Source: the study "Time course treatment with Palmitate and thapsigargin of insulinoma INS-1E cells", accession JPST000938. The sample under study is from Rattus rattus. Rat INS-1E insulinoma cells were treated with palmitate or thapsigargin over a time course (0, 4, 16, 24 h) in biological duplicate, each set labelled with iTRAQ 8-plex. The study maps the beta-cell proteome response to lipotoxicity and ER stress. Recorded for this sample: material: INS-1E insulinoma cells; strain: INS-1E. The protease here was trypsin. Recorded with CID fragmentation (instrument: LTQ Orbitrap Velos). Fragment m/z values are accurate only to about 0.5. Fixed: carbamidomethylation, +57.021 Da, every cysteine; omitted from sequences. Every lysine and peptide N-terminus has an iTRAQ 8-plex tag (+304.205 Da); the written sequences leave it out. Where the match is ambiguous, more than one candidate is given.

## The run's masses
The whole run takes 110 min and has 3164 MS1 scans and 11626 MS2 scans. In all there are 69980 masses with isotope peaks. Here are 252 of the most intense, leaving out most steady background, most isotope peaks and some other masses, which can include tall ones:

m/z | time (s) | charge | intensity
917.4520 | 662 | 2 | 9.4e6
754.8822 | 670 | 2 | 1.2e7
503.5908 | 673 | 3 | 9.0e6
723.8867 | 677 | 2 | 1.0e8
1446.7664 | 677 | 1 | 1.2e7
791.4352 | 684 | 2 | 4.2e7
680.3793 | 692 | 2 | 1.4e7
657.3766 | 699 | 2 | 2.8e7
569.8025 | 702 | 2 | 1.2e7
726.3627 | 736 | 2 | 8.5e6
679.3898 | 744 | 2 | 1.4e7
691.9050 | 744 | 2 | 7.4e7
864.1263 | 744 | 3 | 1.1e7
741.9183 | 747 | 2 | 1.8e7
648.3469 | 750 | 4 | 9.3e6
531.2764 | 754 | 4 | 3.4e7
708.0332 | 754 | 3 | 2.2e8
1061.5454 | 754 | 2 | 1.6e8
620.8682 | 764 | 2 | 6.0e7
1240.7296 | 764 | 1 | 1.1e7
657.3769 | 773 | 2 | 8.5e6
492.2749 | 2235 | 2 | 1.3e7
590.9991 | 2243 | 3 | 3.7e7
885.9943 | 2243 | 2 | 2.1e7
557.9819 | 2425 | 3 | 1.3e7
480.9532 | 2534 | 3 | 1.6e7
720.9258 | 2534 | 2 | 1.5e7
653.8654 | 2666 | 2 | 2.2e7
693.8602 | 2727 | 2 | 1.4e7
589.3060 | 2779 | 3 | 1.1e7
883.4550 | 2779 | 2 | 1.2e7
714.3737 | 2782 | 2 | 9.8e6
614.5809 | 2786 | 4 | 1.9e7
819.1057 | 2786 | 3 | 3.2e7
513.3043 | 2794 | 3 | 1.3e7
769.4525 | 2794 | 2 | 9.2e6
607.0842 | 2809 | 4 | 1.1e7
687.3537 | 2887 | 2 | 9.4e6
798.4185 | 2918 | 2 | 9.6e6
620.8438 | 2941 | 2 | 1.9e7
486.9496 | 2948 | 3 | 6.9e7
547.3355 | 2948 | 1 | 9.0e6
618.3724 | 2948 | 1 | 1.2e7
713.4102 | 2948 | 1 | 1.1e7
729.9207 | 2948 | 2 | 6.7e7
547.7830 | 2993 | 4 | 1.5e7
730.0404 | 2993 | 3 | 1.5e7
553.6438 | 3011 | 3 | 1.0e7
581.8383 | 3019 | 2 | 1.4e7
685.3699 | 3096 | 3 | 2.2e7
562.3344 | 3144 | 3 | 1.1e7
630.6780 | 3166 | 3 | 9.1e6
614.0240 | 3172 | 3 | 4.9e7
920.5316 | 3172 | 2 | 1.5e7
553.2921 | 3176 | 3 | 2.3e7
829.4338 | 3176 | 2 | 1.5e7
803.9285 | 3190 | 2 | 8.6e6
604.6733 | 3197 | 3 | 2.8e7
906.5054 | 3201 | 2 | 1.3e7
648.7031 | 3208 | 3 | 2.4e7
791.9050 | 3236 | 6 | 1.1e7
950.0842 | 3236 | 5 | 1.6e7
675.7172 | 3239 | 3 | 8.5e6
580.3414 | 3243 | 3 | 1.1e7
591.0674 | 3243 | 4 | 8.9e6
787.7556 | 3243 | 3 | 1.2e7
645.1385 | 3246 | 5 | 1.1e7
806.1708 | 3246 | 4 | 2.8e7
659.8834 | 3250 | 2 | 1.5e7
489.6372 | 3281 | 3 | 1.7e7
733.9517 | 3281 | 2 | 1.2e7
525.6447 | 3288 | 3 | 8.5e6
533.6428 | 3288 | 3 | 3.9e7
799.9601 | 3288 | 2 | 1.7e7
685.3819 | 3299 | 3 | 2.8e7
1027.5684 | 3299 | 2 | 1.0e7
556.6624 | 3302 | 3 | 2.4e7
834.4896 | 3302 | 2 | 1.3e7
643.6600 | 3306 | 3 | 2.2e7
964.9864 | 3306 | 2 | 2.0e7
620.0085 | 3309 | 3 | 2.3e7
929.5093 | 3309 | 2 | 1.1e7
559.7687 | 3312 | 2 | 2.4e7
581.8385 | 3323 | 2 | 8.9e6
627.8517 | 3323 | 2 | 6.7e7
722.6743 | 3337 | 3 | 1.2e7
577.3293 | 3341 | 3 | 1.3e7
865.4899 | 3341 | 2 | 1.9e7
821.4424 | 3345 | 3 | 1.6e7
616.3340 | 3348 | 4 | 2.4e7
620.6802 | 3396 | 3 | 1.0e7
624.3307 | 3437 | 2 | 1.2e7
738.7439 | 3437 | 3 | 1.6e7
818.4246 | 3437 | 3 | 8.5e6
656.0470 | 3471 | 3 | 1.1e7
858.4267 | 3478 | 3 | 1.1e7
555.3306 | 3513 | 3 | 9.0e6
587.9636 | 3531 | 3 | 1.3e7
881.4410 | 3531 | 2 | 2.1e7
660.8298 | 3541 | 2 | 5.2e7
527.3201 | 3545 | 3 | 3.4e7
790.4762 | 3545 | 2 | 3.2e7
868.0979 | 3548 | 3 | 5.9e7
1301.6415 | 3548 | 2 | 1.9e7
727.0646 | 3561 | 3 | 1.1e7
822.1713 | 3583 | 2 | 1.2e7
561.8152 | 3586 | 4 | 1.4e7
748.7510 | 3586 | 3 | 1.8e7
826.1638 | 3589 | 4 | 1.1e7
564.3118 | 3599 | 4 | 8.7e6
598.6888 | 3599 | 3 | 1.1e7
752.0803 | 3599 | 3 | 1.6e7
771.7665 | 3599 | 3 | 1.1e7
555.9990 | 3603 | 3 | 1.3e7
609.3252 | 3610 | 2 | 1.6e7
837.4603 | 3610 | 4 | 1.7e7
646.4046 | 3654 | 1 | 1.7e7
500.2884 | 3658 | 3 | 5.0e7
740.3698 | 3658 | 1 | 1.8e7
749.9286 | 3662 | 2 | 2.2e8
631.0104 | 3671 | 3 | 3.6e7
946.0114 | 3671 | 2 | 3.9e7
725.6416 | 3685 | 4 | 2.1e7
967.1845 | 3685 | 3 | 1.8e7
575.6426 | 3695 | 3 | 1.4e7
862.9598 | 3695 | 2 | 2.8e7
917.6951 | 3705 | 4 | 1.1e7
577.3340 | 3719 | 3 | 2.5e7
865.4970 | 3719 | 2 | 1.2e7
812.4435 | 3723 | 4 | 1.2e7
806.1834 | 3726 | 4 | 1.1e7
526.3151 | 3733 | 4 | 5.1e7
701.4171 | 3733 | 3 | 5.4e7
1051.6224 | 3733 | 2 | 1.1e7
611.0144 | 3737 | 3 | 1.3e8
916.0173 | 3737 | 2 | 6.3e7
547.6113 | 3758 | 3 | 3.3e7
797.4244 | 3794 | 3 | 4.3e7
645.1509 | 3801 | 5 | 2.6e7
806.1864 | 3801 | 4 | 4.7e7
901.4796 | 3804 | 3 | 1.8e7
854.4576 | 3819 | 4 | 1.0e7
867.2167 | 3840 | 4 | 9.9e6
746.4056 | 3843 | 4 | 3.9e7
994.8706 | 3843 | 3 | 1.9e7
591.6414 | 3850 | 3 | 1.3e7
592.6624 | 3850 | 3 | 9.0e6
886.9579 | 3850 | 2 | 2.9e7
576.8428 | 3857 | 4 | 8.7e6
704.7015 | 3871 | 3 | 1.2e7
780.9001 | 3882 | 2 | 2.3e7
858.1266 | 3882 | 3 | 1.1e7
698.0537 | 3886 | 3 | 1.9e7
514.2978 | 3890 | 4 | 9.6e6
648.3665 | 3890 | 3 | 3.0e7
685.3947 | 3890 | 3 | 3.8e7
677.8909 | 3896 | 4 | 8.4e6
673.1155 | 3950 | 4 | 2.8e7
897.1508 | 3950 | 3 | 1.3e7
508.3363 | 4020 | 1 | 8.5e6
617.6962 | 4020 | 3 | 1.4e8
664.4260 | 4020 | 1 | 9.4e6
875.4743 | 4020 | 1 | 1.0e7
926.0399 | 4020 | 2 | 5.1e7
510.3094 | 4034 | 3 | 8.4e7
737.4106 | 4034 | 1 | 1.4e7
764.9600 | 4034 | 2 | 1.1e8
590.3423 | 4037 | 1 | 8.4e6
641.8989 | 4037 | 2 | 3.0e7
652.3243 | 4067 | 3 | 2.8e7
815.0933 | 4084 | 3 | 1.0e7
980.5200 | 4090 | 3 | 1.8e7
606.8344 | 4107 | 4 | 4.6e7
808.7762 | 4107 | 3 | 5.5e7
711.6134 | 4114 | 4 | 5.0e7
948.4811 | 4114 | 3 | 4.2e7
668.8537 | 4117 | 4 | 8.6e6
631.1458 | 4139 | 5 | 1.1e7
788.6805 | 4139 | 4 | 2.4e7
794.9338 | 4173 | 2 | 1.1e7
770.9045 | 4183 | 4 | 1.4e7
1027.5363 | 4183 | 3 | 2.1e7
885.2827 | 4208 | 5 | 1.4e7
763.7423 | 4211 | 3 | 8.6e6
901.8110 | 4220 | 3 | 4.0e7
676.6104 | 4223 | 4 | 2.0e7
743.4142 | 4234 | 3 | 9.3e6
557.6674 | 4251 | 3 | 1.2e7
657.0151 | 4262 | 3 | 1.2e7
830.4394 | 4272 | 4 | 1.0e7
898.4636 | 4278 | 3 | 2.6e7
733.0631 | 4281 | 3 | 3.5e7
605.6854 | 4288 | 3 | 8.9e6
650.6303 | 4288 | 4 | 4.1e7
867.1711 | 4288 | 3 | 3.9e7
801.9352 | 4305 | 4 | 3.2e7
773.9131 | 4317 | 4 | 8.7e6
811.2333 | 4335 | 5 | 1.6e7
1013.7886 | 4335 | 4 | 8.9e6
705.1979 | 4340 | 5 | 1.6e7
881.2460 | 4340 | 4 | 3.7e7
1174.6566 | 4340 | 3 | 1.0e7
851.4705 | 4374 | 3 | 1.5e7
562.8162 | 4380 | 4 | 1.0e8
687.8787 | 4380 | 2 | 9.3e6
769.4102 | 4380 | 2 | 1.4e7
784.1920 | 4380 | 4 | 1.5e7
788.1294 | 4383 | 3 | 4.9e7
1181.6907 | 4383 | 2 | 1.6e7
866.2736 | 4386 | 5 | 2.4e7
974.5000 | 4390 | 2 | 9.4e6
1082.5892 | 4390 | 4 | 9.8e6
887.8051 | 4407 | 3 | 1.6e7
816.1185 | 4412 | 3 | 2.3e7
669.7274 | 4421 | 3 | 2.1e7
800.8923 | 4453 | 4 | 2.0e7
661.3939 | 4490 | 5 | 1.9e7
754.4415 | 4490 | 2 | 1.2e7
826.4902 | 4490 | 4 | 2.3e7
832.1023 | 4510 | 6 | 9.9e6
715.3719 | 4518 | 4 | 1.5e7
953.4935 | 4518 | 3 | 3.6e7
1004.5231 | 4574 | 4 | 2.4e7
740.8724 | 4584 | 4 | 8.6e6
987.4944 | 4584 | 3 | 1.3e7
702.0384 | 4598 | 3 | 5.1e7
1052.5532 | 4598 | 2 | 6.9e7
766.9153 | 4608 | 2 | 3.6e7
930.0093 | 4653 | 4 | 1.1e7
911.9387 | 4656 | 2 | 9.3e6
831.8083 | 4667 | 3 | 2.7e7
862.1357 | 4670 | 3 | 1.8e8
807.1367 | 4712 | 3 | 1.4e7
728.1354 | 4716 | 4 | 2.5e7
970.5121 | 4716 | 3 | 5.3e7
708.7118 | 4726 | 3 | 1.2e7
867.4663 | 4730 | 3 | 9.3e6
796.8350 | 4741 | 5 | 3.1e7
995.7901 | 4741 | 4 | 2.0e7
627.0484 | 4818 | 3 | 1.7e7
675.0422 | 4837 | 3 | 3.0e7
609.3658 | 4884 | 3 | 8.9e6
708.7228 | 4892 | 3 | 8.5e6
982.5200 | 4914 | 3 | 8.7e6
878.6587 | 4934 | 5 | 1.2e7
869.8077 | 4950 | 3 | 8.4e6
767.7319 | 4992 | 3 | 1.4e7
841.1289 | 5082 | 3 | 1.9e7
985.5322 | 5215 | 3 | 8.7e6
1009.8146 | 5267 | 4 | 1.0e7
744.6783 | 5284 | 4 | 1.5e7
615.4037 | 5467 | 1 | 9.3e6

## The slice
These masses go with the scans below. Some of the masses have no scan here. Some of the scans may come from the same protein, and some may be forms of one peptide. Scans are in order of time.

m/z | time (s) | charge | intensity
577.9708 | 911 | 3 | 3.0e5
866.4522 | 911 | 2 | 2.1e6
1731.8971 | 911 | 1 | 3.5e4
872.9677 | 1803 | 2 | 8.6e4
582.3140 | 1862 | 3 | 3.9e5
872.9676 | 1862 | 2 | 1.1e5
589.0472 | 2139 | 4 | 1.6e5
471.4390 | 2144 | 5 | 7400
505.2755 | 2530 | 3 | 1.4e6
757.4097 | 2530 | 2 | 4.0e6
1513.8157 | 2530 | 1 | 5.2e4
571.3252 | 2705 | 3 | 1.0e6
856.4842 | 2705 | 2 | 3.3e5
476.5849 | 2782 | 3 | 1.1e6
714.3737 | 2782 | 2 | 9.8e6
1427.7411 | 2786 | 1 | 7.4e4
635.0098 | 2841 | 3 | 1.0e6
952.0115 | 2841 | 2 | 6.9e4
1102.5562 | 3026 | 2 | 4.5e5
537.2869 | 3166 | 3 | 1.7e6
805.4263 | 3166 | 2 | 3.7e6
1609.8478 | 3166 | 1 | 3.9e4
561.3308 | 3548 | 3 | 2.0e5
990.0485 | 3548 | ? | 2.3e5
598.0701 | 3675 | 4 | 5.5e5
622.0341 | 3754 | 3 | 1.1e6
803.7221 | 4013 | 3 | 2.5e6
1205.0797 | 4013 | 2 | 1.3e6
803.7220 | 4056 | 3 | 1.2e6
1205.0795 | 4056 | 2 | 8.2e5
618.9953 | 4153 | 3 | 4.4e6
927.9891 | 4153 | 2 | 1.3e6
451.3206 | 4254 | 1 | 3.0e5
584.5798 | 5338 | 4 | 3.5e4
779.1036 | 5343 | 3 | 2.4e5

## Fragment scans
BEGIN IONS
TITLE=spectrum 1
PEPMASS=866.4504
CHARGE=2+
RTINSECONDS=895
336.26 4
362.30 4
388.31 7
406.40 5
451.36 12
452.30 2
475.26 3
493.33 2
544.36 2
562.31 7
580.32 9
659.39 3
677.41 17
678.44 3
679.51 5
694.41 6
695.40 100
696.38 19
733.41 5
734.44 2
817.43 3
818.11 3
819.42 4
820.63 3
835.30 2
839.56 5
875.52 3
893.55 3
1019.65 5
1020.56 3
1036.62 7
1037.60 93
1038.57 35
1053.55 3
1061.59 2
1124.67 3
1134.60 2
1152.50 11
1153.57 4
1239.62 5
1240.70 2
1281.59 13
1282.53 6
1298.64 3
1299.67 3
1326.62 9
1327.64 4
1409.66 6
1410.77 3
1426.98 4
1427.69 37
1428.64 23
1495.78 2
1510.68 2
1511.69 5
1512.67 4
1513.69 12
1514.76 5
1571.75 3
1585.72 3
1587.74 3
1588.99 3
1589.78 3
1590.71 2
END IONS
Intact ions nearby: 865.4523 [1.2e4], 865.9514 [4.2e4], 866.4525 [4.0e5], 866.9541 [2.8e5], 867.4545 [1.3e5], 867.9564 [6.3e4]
Assignment: TSSDPTCVEK
Match confidence: 99%
Source protein: Exportin-1 (Xpo1, Q80U96, Rattus norvegicus)
Fragment assignments: b1 406.40, y1 451.36, y1 M+1 452.30, b2-18 475.26, b2 493.33, y2 or b3 580.32, b4-18 677.41, b4-18 M+1 678.44, y3 679.51, b4 695.40, b4 M+1 696.38, y4 839.56, b6-18 875.52, b6 893.55, y6-18 1019.65, y6 1037.60, y6 M+1 1038.57, b7 1053.55, y7 or b8 1152.50, y8 1239.62, y8 M+1 1240.70, b9 1281.59, b9 M+1 1282.53, y9 1326.62, y9 M+1 1327.64

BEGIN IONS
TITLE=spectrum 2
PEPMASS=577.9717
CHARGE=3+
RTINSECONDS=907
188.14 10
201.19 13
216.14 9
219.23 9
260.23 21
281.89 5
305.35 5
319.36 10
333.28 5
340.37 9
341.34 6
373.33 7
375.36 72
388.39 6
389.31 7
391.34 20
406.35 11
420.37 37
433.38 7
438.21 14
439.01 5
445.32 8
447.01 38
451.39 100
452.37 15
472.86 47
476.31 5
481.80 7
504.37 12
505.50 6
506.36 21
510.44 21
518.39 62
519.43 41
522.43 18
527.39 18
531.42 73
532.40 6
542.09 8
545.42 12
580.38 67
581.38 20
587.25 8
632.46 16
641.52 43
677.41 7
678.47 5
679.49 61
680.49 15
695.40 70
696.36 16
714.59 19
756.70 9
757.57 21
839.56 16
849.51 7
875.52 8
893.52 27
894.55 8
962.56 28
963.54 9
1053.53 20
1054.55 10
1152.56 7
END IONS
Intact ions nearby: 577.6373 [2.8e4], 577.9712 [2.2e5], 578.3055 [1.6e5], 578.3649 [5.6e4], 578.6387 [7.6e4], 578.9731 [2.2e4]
Same neutral mass as scan 1, in a different charge state and at about the same time. Shared peaks include scan 1's b1, b4, b6, b7, y1, y3 and y4.
Assignment: TSSDPTCVEK
Match confidence: 99%
Source protein: Exportin-1 (Xpo1, Q80U96, Rattus norvegicus)
Fragment assignments: y3^2+ 340.37, b1 406.35, y4^2+ 420.37, y1-18 433.38, b6^2+ 447.01, y1 451.39, y1 M+1 452.37, b2-17 476.31, y6-18^2+ 510.44, b7-18^2+ 518.39, b7^2+ 527.39, y2 or b3 580.38, b9-18^2+ 632.46, b9^2+ 641.52, b4-18 677.41, y3 679.49, y3 M+1 680.49, b4 695.40, b4 M+1 696.36, y4 839.56, b6-18 875.52, b6 893.52, b6 M+1 894.55, b7 1053.53, b7 M+1 1054.55

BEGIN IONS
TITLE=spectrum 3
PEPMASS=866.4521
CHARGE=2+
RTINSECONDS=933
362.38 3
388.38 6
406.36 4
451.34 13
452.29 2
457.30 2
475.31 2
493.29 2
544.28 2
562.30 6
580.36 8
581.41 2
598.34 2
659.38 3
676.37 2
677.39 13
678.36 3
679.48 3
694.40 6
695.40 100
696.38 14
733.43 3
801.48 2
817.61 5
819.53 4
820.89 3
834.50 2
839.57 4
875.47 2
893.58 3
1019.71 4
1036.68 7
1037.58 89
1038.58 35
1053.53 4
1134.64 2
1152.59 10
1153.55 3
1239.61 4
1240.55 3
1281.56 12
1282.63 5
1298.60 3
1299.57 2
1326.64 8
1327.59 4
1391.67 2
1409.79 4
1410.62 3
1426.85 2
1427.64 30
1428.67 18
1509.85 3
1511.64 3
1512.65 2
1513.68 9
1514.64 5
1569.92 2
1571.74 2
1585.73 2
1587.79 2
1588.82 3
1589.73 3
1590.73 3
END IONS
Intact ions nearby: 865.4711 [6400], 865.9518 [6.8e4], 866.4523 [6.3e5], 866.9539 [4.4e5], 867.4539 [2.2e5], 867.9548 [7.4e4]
Same precursor as scan 1. Recurring here: scan 1's b7, b9, y1, y3, y4, y6, y8 and y9.
Assignment: TSSDPTCVEK
Match confidence: 99%
Source protein: Exportin-1 (Xpo1, Q80U96, Rattus norvegicus)
Fragment assignments: b1 406.36, y1 451.34, y1 M+1 452.29, b2-18 475.31, b2 493.29, b3 or y2 580.36, b4-18 677.39, y3 679.48, b4 695.40, b4 M+1 696.38, y4 839.57, b6-18 875.47, b6 893.58, y6-18 1019.71, y6 1037.58, y6 M+1 1038.58, b7 1053.53, y7 or b8 1152.59, y8 1239.61, y8 M+1 1240.55, b9 1281.56, b9 M+1 1282.63, y9 1326.64, y9 M+1 1327.59

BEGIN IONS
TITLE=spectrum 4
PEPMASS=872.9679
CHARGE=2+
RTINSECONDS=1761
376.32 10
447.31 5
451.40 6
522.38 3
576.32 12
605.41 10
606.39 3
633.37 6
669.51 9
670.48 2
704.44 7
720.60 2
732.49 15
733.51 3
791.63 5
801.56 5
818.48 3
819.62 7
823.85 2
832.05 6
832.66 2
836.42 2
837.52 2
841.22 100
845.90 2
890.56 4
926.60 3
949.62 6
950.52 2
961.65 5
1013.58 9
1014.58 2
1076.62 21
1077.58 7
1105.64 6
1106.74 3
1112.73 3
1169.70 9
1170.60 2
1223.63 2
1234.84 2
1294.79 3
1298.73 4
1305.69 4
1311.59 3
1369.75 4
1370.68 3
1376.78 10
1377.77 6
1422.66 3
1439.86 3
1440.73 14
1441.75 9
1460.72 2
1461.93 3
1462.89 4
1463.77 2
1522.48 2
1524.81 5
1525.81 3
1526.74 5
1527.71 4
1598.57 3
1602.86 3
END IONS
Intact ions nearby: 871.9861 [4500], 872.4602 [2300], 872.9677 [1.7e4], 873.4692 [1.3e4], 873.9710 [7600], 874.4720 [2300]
Assignment: AAEGVSAADM[Oxidation]AK
Match confidence: 99%
Source protein: RNA binding motif protein 28 (Rbm28, D4A5K7, Rattus norvegicus)
Fragment assignments: b1 376.32, b2 447.31, y1 451.40, y2 522.38, b3 576.32, a4 605.41, b4 633.37, y3 669.51, y3 M+1 670.48, a5 704.44, b5 732.49, b5 M+1 733.51, b6-18 801.56, b6 819.62, y5-18 837.52, b7 890.56, y6 926.60, b8 961.65, y7 1013.58, y7 M+1 1014.58, b9 1076.62, b9 M+1 1077.58, y8 1112.73, y9 1169.70, y9 M+1 1170.60, b10 1223.63, b11 1294.79, y10 1298.73, y11 1369.75, y11 M+1 1370.68

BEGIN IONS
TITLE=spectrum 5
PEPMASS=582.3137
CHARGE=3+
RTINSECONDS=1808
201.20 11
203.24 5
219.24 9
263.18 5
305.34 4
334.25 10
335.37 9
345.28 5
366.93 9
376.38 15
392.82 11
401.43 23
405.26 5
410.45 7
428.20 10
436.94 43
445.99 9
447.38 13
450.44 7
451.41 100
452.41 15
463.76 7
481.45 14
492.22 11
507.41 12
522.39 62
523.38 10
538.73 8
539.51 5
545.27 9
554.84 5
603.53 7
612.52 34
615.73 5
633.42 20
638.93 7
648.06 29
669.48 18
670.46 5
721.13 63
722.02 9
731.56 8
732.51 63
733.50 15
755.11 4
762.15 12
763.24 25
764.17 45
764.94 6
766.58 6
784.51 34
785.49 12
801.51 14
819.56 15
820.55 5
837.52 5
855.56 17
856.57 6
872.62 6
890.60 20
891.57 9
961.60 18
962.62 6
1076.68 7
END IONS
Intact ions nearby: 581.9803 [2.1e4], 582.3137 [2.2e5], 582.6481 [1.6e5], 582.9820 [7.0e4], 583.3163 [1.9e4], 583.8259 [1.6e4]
Same neutral mass as scan 4, at another charge. Recurring here: that scan's b5, b6, b7, b8, b9, y1, y2 and y3.
Assignment: AAEGVSAADM[Oxidation]AK
Match confidence: 99%
Source protein: RNA binding motif protein 28 (Rbm28, D4A5K7, Rattus norvegicus)
Fragment assignments: b5^2+ 366.93, b1 376.38, y4^2+ 392.82, b6-18^2+ 401.43, b6^2+ 410.45, b7-18^2+ 436.94, b7^2+ 445.99, b2 447.38, y1 451.41, y1 M+1 452.41, y6^2+ 463.76, b8^2+ 481.45, y7^2+ 507.41, y2 522.39, y2 M+1 523.38, b9^2+ 538.73, b10-18^2+ 603.53, b10^2+ 612.52, b4 633.42, b11-18^2+ 638.93, b11^2+ 648.06, y3 669.48, y3 M+1 670.46, b5 732.51, b5 M+1 733.50, y4-18 766.58, y4 784.51, y4 M+1 785.49, b6-18 801.51, b6 819.56, b6 M+1 820.55, y5-18 837.52, y5 855.56, y5 M+1 856.57, b7-18 872.62, b7 890.60, b7 M+1 891.57, b8 961.60, b8 M+1 962.62, b9 1076.68

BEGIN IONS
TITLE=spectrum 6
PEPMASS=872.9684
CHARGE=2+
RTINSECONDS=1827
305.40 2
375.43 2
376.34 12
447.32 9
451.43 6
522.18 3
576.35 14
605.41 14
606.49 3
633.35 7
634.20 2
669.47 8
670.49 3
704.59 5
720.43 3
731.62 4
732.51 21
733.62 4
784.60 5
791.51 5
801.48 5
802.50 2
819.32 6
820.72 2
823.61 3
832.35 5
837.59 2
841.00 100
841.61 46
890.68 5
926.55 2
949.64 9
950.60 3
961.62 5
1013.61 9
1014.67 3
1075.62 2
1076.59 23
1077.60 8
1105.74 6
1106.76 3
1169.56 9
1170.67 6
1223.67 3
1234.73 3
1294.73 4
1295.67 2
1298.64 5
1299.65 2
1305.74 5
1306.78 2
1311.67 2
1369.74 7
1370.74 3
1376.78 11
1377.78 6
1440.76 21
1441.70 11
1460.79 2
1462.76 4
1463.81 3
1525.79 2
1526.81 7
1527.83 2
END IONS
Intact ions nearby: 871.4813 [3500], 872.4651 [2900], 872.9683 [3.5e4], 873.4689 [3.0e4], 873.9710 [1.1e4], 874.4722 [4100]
The same precursor as scan 4. Shared peaks include scan 4's b11, y1, y3, y6, y7, y9, y10 and y11.
Assignment: AAEGVSAADM[Oxidation]AK
Match confidence: 99%
Source protein: RNA binding motif protein 28 (Rbm28, D4A5K7, Rattus norvegicus)
Fragment assignments: b1 376.34, b2 447.32, y1 451.43, b3 576.35, a4 605.41, b4 633.35, b4 M+1 634.20, y3 669.47, y3 M+1 670.49, a5 704.59, b5 732.51, b5 M+1 733.62, y4 784.60, a6 791.51, b6-18 801.48, y6 926.55, b8 961.62, y7 1013.61, y7 M+1 1014.67, b9 1076.59, b9 M+1 1077.60, y9 1169.56, y9 M+1 1170.67, b10 1223.67, b11 1294.73, b11 M+1 1295.67, y10 1298.64, y10 M+1 1299.65, y11 1369.74, y11 M+1 1370.74

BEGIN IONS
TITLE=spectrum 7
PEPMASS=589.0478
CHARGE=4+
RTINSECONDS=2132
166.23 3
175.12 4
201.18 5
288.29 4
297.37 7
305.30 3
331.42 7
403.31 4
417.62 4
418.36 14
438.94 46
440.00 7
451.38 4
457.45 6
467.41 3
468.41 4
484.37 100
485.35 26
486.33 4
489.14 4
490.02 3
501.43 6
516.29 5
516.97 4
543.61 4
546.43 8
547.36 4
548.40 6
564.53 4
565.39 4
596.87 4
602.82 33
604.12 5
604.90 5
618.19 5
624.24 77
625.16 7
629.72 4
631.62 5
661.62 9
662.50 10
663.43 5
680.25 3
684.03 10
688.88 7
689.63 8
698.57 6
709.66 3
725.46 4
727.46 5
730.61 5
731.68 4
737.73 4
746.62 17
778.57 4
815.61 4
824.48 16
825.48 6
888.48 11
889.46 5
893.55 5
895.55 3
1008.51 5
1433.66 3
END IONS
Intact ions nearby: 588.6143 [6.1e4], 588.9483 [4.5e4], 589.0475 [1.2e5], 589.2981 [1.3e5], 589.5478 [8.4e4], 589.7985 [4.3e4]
Assignment: IM[Oxidation]CHDDDDKDPVLR
Match confidence: 99%
Source protein: DENN domain-containing protein 5A (Dennd5a, G3V7Q0, Rattus norvegicus)
Fragment assignments: y1 175.12, y2 288.29, b1 418.36, y4 484.37, y4 M+1 485.35, y6^2+ 516.29, b10^3+ 624.24, y8^2+ 631.62, b8^2+ 661.62, y9^2+ 688.88, b3 725.46, y10^2+ 746.62

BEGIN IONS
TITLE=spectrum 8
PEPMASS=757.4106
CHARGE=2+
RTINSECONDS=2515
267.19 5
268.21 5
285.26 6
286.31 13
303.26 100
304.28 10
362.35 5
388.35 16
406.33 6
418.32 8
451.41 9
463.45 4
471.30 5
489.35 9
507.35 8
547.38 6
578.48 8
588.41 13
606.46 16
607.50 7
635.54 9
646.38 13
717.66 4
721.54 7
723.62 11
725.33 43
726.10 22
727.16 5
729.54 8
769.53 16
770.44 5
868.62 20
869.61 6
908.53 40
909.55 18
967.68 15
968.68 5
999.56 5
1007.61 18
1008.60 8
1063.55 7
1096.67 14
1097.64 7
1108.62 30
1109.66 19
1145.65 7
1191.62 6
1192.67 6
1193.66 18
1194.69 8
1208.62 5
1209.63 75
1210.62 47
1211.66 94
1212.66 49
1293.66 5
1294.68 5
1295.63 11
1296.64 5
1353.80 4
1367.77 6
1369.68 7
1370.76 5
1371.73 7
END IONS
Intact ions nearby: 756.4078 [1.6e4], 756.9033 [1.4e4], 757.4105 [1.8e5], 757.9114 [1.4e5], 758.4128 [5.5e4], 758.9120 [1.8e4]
Assignment: TTVYVVEDQR
Match confidence: 99%
Source protein: Cysteine-rich and transmembrane domain-containing protein 1 (Cystm1, D3ZR95, Rattus norvegicus)
Fragment assignments: y2-18 285.26, y2-17 286.31, y2 303.26, b1 406.33, y3 418.32, b2-18 489.35, b2 507.35, y4 547.38, a3 578.48, b3-18 588.41, b3 606.46, b3 M+1 607.50, y5 646.38, b4 769.53, b4 M+1 770.44, b5 868.62, b5 M+1 869.61, y7 908.53, y7 M+1 909.55, b6 967.68, b6 M+1 968.68, y8 1007.61, y8 M+1 1008.60, b7 1096.67, b7 M+1 1097.64, y9 1108.62, y9 M+1 1109.66, b8-18 1193.66, b8-18 M+1 1194.69, b8 1211.66, b8 M+1 1212.66

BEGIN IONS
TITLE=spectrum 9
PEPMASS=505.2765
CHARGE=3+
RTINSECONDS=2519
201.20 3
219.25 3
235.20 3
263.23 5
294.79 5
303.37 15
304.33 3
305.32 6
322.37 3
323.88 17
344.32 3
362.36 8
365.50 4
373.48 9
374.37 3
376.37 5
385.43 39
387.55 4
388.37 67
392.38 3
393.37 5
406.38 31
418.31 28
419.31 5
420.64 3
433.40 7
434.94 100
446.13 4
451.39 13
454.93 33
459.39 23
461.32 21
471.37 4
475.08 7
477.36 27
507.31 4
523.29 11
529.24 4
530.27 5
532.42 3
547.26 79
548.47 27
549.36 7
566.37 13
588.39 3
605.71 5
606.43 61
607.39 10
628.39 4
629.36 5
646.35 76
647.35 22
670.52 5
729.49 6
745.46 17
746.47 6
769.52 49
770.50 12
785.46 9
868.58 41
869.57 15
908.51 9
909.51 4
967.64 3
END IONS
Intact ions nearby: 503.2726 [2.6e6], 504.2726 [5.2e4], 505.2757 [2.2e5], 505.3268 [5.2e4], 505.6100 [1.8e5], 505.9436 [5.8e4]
Same neutral mass as scan 8, in a different charge state and at about the same time. Recurring here: that scan's b4, b5, b6, y2, y3, y4, y5 and y7.
Assignment: TTVYVVEDQR
Match confidence: 99%
Source protein: Cysteine-rich and transmembrane domain-containing protein 1 (Cystm1, D3ZR95, Rattus norvegicus)
Fragment assignments: y2 303.37, y5^2+ 323.88, y6^2+ 373.48, b4^2+ 385.43, b1 406.38, y3 418.31, y3 M+1 419.31, b5^2+ 434.94, y7^2+ 454.93, b2 507.31, y4-17 530.27, y4 547.26, b3-18 588.39, b3 or b8^2+ 606.43, y5-18 628.39, y5-17 629.36, y5 646.35, y5 M+1 647.35, b9^2+ 670.52, y6 745.46, y6 M+1 746.47, b4 769.52, b4 M+1 770.50, b5 868.58, b5 M+1 869.57, y7 908.51, y7 M+1 909.51, b6 967.64

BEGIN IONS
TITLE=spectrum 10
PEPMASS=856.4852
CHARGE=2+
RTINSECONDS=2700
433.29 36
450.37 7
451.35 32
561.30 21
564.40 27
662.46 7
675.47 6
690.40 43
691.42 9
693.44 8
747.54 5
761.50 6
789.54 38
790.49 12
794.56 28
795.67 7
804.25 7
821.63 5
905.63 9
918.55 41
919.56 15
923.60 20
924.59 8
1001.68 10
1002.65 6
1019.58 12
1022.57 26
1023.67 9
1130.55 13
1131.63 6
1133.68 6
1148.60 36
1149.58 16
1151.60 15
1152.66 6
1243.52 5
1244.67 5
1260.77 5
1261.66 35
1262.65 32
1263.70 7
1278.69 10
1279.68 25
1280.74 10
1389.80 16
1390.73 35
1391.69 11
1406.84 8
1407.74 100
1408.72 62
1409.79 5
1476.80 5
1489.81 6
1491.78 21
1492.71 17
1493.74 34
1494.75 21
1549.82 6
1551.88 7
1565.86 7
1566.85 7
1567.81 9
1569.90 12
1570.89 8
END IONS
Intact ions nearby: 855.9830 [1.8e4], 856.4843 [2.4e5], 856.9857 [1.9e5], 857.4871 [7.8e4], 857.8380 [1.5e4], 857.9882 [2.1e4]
Assignment: QQEVETELK
Match confidence: 99%
Source protein: U1 small nuclear ribonucleoprotein 70 kDa (Snrnp70, F7FIU1, Rattus norvegicus)
Fragment assignments: b1 433.29, y1 451.35, b2 561.30, y2 564.40, a3 662.46, y3-18 675.47, b3 690.40, b3 M+1 691.42, y3 693.44, a4 761.50, b4 789.54, b4 M+1 790.49, y4 794.56, y4 M+1 795.67, y5-18 905.63, b5 918.55, b5 M+1 919.56, y5 923.60, y5 M+1 924.59, b6 1019.58, y6 1022.57, y6 M+1 1023.67, b7-18 1130.55, y7-18 1133.68, b7 1148.60, b7 M+1 1149.58, y7 1151.60, y7 M+1 1152.66, b8-18 1243.52, b8 1261.66, b8 M+1 1262.65, y8 1279.68, y8 M+1 1280.74

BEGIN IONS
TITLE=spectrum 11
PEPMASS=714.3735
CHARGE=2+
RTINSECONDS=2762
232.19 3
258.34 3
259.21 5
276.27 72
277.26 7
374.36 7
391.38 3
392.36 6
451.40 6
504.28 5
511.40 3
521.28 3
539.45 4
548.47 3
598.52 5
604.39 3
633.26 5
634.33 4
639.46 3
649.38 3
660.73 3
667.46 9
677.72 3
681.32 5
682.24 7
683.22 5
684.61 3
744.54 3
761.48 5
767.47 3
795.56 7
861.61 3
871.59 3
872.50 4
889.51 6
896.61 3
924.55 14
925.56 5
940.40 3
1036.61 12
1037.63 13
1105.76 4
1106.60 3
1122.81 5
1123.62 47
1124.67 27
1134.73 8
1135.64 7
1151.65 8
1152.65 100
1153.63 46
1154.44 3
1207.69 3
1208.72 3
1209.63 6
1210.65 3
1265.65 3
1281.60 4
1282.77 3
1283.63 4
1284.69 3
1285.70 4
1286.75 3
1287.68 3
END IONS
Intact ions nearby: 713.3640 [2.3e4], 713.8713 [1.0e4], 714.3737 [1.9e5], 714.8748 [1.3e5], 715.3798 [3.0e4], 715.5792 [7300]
Assignment: SFQQELDTR
Match confidence: 99%
Source protein: Translin-associated protein X (Tsnax, Q9JHB5, Rattus norvegicus)
Fragment assignments: y2-17 259.21, y2 276.27, y3 391.38, b1 392.36, y4 504.28, a2 511.40, b2-18 521.28, b2 539.45, a3 639.46, b3-18 649.38, b3 667.46, y6 761.48, a4 767.47, b4 795.56, y7-18 871.59, y7-17 872.50, y7 889.51, b5 924.55, b5 M+1 925.56, y8 1036.61, b6 1037.63, b7-18 1134.73, b7 1152.65, b7 M+1 1153.63

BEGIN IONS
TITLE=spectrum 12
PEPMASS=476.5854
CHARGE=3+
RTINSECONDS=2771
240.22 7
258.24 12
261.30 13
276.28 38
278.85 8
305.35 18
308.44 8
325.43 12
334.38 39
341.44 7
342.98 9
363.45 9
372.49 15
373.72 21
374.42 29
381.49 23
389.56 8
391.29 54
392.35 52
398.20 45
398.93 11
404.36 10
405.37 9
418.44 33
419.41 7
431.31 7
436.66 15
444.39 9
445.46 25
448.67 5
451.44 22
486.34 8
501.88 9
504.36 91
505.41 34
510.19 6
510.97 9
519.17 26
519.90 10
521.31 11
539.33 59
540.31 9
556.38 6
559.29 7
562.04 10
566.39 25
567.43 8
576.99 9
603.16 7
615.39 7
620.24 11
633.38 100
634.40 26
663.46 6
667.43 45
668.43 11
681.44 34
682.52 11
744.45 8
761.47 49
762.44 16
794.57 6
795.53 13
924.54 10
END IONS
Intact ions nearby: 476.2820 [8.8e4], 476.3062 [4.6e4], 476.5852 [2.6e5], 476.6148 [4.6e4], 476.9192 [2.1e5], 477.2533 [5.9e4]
Same neutral mass as scan 11, at another charge and at about the same time. The peaks in common include that scan's b2, b3, b4, b5, y2, y3, y4 and y6.
Assignment: SFQQELDTR
Match confidence: 99%
Source protein: Translin-associated protein X (Tsnax, Q9JHB5, Rattus norvegicus)
Fragment assignments: y2-18 258.24, y2 276.28, b3^2+ 334.38, y6^2+ 381.49, y3 391.29, b4^2+ 398.20, y7^2+ 445.46, y4 504.36, y4 M+1 505.41, y8^2+ or b6^2+ 519.17, b2 539.33, b2 M+1 540.31, b7^2+ 576.99, y5-18 615.39, y5 633.38, y5 M+1 634.40, b3 667.43, b3 M+1 668.43, y6-17 744.45, y6 761.47, y6 M+1 762.44, b4 795.53, b5 924.54

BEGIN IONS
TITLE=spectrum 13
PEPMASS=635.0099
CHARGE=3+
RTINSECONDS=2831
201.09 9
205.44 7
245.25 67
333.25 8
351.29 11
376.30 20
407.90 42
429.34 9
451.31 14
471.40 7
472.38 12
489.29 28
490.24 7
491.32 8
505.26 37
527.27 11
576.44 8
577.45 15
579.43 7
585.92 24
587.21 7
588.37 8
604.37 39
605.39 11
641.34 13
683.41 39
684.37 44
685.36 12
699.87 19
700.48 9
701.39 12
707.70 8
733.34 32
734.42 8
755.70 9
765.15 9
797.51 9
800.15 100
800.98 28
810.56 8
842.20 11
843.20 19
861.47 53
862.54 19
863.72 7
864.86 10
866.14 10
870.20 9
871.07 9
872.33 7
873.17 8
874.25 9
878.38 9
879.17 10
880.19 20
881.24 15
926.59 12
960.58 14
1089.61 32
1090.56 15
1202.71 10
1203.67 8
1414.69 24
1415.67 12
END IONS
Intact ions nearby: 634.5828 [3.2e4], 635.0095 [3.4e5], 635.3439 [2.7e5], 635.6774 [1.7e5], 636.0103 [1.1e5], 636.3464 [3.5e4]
Assignment: AEVEQVELPDGTRR
Match confidence: 99%
Source protein: RNA binding motif protein 28 (Rbm28, D4A5K7, Rattus norvegicus)
Fragment assignments: y4^2+ 245.25, y6^2+ 351.29, b1 376.30, y7^2+ 407.90, y4-18 471.40, y8^2+ 472.38, y4 489.29, y4 M+1 490.24, b2 505.26, a3 576.44, y10^2+ 585.92, y5-17 587.21, y5 or b3 604.37, b9-18^2+ or y11-18^2+ 641.34, y6-18 683.41, y6-17 684.37, y6-17 M+1 685.36, y12^2+ 699.87, y6 701.39, b10^2+ 707.70, b4 733.34, b4 M+1 734.42, b5 861.47, b5 M+1 862.54, b13^2+ 864.86, b6 960.58, b7 1089.61, b7 M+1 1090.56, b8 1202.71, b8 M+1 1203.67, b10 1414.69, b10 M+1 1415.67

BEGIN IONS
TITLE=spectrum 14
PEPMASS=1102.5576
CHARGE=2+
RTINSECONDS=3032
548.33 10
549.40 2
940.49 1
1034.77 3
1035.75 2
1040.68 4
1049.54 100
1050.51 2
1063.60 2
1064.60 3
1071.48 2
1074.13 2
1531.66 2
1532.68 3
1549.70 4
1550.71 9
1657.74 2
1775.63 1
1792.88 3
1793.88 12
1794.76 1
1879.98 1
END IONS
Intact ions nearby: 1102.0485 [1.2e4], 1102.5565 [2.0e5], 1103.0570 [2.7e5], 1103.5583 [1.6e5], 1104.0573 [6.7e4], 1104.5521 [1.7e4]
Assignment: no reliable match

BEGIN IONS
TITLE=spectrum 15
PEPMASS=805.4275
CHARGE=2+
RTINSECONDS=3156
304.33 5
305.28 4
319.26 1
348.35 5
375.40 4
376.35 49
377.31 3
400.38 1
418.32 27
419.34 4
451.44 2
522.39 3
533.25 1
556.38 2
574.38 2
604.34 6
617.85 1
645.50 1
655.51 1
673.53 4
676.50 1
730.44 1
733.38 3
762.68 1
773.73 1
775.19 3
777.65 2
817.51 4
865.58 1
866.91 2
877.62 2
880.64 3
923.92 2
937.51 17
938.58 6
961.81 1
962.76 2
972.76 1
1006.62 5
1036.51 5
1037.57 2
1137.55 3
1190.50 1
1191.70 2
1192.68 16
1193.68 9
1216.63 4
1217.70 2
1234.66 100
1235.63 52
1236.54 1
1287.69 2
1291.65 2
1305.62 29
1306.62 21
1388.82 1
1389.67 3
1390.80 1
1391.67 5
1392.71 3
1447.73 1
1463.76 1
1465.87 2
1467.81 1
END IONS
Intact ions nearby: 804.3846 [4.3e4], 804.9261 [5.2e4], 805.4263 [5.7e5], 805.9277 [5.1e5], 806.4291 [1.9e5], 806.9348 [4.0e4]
Assignment: APTVGFEADVGSR
Match confidence: 99%
Source protein: CMP-N-acetylneuraminate-beta-galactosamide-alpha-2,3-sialyltransferase 1 (St3gal1, Q6H8N0, Rattus norvegicus)
Fragment assignments: y3 319.26, a1 348.35, b1 376.35, b1 M+1 377.31, y4 418.32, y4 M+1 419.34, b3 574.38, y6 604.34, b4 673.53, y7 733.38, y9 937.51, y9 M+1 938.58, b7 1006.62, y10 1036.51, y10 M+1 1037.57, y11 1137.55, b9 1192.68, b9 M+1 1193.68, y12-18 1216.63, y12 1234.66, y12 M+1 1235.63

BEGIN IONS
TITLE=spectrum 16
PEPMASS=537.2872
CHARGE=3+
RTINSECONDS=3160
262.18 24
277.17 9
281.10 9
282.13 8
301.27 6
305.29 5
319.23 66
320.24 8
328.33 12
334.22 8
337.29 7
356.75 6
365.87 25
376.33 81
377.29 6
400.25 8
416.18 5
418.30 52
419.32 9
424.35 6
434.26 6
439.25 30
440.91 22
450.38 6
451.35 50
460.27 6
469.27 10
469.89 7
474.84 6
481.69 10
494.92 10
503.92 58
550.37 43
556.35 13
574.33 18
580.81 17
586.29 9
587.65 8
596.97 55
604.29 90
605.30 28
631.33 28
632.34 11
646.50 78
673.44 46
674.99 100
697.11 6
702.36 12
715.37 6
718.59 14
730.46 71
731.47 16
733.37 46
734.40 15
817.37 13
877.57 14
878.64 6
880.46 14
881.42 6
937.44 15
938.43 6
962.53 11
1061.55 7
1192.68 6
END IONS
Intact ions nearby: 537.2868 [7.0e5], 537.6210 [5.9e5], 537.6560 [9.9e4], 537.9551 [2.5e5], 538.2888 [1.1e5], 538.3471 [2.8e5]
The same neutral mass as scan 15, in a different charge state and at about the same time. Shared peaks include that scan's b3, b4, b9, y3, y4, y6, y7 and y9.
Assignment: APTVGFEADVGSR
Match confidence: 99%
Source protein: CMP-N-acetylneuraminate-beta-galactosamide-alpha-2,3-sialyltransferase 1 (St3gal1, Q6H8N0, Rattus norvegicus)
Fragment assignments: y2 262.18, y3-18 301.27, y3 319.23, b5^2+ 365.87, b1 376.33, b1 M+1 377.29, y4-18 400.25, y4 418.30, y4 M+1 419.32, b6^2+ 439.25, y8^2+ 440.91, y9-18^2+ 460.27, y9^2+ 469.27, b7-18^2+ 494.92, b7^2+ 503.92, b3-18 556.35, b3 574.33, y6-18 586.29, b9^2+ 596.97, y6 604.29, y6 M+1 605.30, b10^2+ 646.50, b4 673.44, b11^2+ 674.99, y7-18 715.37, b12^2+ 718.59, b5 730.46, b5 M+1 731.47, y7 733.37, y7 M+1 734.40, b6 877.57, b6 M+1 878.64, y8 880.46, y8 M+1 881.42, y9 937.44, y9 M+1 938.43, b9 1192.68

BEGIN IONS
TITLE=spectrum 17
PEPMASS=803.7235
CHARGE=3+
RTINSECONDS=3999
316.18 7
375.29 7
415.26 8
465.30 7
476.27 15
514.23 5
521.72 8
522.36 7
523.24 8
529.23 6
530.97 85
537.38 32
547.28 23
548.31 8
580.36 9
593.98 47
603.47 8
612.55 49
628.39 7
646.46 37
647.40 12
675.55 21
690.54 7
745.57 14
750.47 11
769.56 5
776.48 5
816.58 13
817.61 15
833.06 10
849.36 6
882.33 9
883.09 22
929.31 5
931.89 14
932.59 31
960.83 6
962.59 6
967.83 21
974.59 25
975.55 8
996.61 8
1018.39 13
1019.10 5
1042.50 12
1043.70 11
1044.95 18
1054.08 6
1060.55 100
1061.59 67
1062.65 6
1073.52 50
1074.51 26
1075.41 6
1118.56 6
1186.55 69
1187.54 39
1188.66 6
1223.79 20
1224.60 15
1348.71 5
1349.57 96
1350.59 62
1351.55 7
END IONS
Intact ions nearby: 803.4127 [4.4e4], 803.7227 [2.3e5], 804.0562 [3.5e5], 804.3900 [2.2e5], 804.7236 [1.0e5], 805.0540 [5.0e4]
Assignment: CYCADVIYPM[Oxidation]AVVATAER
Match confidence: 99%
Source protein: mRNA export factor (Rae1, Q3SWS8, Rattus norvegicus)
Fragment assignments: y3 375.29, b1 465.30, y4 476.27, y5-18 529.23, y10^2+ 530.97, b6^2+ 537.38, y5 547.28, y5 M+1 548.31, b7^2+ 593.98, y11-18^2+ 603.47, y11^2+ 612.55, y6 646.46, y6 M+1 647.40, b8^2+ 675.55, y7 745.57, y8 816.58, b11^2+ 833.06, b12^2+ or y16-18^2+ 882.33, b13^2+ 931.89, b14^2+ 967.83, b5 974.59, b5 M+1 975.55, b15^2+ 1018.39, y10 1060.55, y10 M+1 1061.59, b6 1073.52, b6 M+1 1074.51, b7 1186.55, b7 M+1 1187.54, y11 1223.79, y11 M+1 1224.60, b8 1349.57, b8 M+1 1350.59

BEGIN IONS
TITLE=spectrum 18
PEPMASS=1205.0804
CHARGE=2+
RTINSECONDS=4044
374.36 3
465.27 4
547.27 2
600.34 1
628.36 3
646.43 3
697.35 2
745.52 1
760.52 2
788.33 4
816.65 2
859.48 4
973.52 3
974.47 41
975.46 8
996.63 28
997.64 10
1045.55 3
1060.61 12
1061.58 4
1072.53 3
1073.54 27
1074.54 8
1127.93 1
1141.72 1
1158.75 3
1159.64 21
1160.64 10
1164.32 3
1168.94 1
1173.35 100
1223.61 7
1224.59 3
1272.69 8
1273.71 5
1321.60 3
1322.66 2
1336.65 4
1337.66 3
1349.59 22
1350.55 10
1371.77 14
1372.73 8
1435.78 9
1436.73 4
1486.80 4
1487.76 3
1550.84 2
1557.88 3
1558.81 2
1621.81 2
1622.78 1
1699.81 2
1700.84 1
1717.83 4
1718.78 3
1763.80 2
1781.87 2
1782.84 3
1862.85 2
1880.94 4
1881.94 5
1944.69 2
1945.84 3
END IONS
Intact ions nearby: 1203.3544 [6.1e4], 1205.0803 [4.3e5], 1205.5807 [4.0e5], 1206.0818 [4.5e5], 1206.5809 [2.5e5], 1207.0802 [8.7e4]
The same neutral mass as scan 17, at another charge. Recurring here: scan 17's b6, b8, y5, y6, y7, y8, y10 and y11.
Assignment: CYCADVIYPM[Oxidation]AVVATAER
Match confidence: 99%
Source protein: mRNA export factor (Rae1, Q3SWS8, Rattus norvegicus)
Fragment assignments: b1 465.27, y5 547.27, a2 600.34, y6 646.43, y7 745.52, b3 788.33, y8 816.65, b4 859.48, b5 974.47, b5 M+1 975.46, a6 1045.55, y10 1060.61, y10 M+1 1061.58, b6 1073.54, b6 M+1 1074.54, y11 1223.61, y11 M+1 1224.59, a8 1321.60, y12 1336.65, y12 M+1 1337.66, b8 1349.59, b8 M+1 1350.55, y13 1435.78, y13 M+1 1436.73, y14 1550.84, y15 1621.81, y15 M+1 1622.78, y16 1781.87, b13 1862.85

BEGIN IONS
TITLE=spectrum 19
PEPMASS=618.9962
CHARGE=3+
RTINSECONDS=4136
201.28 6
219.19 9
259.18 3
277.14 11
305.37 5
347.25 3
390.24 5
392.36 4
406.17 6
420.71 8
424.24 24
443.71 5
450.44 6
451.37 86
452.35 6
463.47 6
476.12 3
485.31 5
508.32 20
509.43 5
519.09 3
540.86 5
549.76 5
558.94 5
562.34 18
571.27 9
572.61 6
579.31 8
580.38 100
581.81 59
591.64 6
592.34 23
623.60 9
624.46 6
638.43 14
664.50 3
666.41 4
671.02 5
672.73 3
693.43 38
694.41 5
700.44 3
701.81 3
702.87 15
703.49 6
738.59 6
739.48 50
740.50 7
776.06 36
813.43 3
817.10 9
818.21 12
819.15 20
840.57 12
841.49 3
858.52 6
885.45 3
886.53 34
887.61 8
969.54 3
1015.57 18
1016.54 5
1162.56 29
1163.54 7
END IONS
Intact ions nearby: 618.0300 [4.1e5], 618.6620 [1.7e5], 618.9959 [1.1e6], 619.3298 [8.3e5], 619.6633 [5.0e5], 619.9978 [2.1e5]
Assignment: SAEFFEM[Oxidation]LEK
Match confidence: 99%
Source protein: RAP1 GTPase activating protein 2 (Rap1gap2, A0A8I6AMZ1, Rattus norvegicus)
Fragment assignments: y3^2+ 347.25, b1 392.36, y1 451.37, y1 M+1 452.35, b2 463.47, y5^2+ 485.31, b6^2+ 508.32, y6^2+ 558.94, y2-18 562.34, y2 580.38, b7^2+ 581.81, b3 592.34, y7-18^2+ 623.60, b8^2+ 638.43, y3 693.43, y3 M+1 694.41, b9^2+ 702.87, b4 739.48, b4 M+1 740.50, y4 840.57, y4 M+1 841.49, b5 886.53, b5 M+1 887.61, y5 969.54, b6 1015.57, b6 M+1 1016.54, b7 1162.56, b7 M+1 1163.54

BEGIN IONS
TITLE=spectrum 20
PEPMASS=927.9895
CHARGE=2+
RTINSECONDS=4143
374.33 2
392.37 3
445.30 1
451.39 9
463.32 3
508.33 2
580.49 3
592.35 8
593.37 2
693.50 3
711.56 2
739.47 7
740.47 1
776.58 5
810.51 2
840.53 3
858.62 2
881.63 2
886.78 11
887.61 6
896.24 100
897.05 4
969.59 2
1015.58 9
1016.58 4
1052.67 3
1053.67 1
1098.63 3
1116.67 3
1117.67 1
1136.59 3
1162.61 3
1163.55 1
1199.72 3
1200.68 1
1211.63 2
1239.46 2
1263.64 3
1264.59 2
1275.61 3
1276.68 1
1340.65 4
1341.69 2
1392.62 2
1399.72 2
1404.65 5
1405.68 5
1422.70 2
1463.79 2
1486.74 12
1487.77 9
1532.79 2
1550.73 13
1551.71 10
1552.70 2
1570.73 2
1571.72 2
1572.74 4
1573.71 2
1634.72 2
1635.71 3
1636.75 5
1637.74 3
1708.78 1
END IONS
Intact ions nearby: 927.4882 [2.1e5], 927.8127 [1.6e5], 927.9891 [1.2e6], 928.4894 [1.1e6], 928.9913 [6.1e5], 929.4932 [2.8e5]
Same neutral mass as scan 19, in a different charge state and at about the same time. Shared peaks include scan 19's b4, b6, b7, y1, y2, y3, y4 and y5.
Assignment: SAEFFEM[Oxidation]LEK
Match confidence: 99%
Source protein: RAP1 GTPase activating protein 2 (Rap1gap2, A0A8I6AMZ1, Rattus norvegicus)
Fragment assignments: b1 392.37, b2-18 445.30, y1 451.39, b2 463.32, y2 580.49, b3 592.35, b3 M+1 593.37, y3 693.50, a4 711.56, b4 739.47, b4 M+1 740.47, y4 840.53, y5 969.59, b6 1015.58, b6 M+1 1016.58, y6-18 1098.63, y6 1116.67, y6 M+1 1117.67, b7 1162.61, b7 M+1 1163.55, y7 1263.64, y7 M+1 1264.59, b8 1275.61, b8 M+1 1276.68, b9 1404.65, b9 M+1 1405.68, y9 1463.79

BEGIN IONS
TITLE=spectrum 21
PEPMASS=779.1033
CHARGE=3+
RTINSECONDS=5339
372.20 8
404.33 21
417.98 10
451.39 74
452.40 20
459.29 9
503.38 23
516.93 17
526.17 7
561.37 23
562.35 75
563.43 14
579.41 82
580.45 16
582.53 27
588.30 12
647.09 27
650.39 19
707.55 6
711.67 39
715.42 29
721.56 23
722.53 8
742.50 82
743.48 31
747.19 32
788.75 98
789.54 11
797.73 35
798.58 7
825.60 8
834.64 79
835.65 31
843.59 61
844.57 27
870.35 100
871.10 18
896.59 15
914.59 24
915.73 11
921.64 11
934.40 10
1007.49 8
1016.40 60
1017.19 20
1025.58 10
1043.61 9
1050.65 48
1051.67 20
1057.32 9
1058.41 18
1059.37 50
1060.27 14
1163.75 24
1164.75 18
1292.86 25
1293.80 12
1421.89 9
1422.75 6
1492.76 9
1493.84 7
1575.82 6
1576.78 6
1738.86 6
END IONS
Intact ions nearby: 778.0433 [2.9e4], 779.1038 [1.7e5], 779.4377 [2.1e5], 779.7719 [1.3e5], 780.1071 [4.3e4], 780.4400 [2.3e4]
Assignment: VVFAISELEEATYQK
Match confidence: 99%
Source protein: Ganglioside-induced differentiation-associated-protein 2 (Gdap2, Q66H63, Rattus norvegicus)
Fragment assignments: b1 404.33, b5^2+ 417.98, y1 451.39, y1 M+1 452.40, b2 503.38, b7-18^2+ 516.93, b7^2+ 526.17, y2-18 561.37, y2 579.41, y2 M+1 580.45, b8^2+ 582.53, b9^2+ 647.09, b3 650.39, b10^2+ 711.67, b4 721.56, b4 M+1 722.53, y3 742.50, y3 M+1 743.48, b11^2+ 747.19, b12-18^2+ 788.75, b12^2+ 797.73, y4-18 825.60, b5 834.64, b5 M+1 835.65, y4 843.59, y4 M+1 844.57, b13-18^2+ 870.35, y5-18 896.59, y5 914.59, y5 M+1 915.73, b6 921.64, y6-18 1025.58, y6 1043.61, b7 1050.65, b7 M+1 1051.67, b8 1163.75, b8 M+1 1164.75, b9 1292.86, b9 M+1 1293.80, b10 1421.89, b10 M+1 1422.75, b11 1492.76, b11 M+1 1493.84, b12-18 1575.82, b12-18 M+1 1576.78, b13-18 1738.86

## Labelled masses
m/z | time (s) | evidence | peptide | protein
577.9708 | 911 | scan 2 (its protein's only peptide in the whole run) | TSSDPTCVEK | Xpo1 (rests on one peptide)
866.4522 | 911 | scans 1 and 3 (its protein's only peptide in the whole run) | TSSDPTCVEK | Xpo1 (rests on one peptide)
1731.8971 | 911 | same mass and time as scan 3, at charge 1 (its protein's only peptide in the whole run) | TSSDPTCVEK | Xpo1 (rests on one peptide)
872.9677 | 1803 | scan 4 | AAEGVSAADM[Oxidation]AK | Rbm28
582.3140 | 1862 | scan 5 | AAEGVSAADM[Oxidation]AK | Rbm28
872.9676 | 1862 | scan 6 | AAEGVSAADM[Oxidation]AK | Rbm28
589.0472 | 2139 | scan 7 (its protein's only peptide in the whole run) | IM[Oxidation]CHDDDDKDPVLR | Dennd5a (rests on one peptide)
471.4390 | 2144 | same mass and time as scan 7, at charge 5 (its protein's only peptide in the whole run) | IM[Oxidation]CHDDDDKDPVLR | Dennd5a (rests on one peptide)
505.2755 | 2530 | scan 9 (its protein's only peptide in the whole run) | TTVYVVEDQR | Cystm1 (rests on one peptide)
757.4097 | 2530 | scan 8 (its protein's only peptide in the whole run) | TTVYVVEDQR | Cystm1 (rests on one peptide)
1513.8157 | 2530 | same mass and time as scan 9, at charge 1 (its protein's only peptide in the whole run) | TTVYVVEDQR | Cystm1 (rests on one peptide)
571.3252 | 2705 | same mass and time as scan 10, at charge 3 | QQEVETELK | Snrnp70
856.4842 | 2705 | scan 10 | QQEVETELK | Snrnp70
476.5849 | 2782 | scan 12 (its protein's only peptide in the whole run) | SFQQELDTR | Tsnax (rests on one peptide)
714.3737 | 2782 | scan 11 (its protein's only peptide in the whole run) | SFQQELDTR | Tsnax (rests on one peptide)
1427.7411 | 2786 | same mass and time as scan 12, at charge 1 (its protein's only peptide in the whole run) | SFQQELDTR | Tsnax (rests on one peptide)
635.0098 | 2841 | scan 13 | AEVEQVELPDGTRR | Rbm28
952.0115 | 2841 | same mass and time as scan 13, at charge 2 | AEVEQVELPDGTRR | Rbm28
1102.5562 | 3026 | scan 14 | no label | -
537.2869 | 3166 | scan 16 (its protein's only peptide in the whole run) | APTVGFEADVGSR | St3gal1 (rests on one peptide)
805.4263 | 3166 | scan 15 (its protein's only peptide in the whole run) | APTVGFEADVGSR | St3gal1 (rests on one peptide)
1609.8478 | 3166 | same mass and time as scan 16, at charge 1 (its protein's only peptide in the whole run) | APTVGFEADVGSR | St3gal1 (rests on one peptide)
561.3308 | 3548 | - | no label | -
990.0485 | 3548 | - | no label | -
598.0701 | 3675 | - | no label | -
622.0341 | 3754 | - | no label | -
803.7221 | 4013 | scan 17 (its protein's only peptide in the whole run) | CYCADVIYPM[Oxidation]AVVATAER | Rae1 (rests on one peptide)
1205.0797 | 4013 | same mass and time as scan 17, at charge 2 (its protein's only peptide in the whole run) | CYCADVIYPM[Oxidation]AVVATAER | Rae1 (rests on one peptide)
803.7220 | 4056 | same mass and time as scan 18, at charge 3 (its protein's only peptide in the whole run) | CYCADVIYPM[Oxidation]AVVATAER | Rae1 (rests on one peptide)
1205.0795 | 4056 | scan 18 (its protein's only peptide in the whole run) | CYCADVIYPM[Oxidation]AVVATAER | Rae1 (rests on one peptide)
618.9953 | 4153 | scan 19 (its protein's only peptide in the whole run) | SAEFFEM[Oxidation]LEK | Rap1gap2 (rests on one peptide)
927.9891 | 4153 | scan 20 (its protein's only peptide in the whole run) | SAEFFEM[Oxidation]LEK | Rap1gap2 (rests on one peptide)
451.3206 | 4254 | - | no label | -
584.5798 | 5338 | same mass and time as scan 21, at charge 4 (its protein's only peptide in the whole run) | VVFAISELEEATYQK | Gdap2 (rests on one peptide)
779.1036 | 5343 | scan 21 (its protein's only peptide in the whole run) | VVFAISELEEATYQK | Gdap2 (rests on one peptide)

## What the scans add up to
- Scans 4, 5, 6 and 13: 2 peptides of RNA binding motif protein 28 (Rbm28, D4A5K7, Rattus norvegicus). These scans cover residues 429-440 and 628-641 of its 734 residues.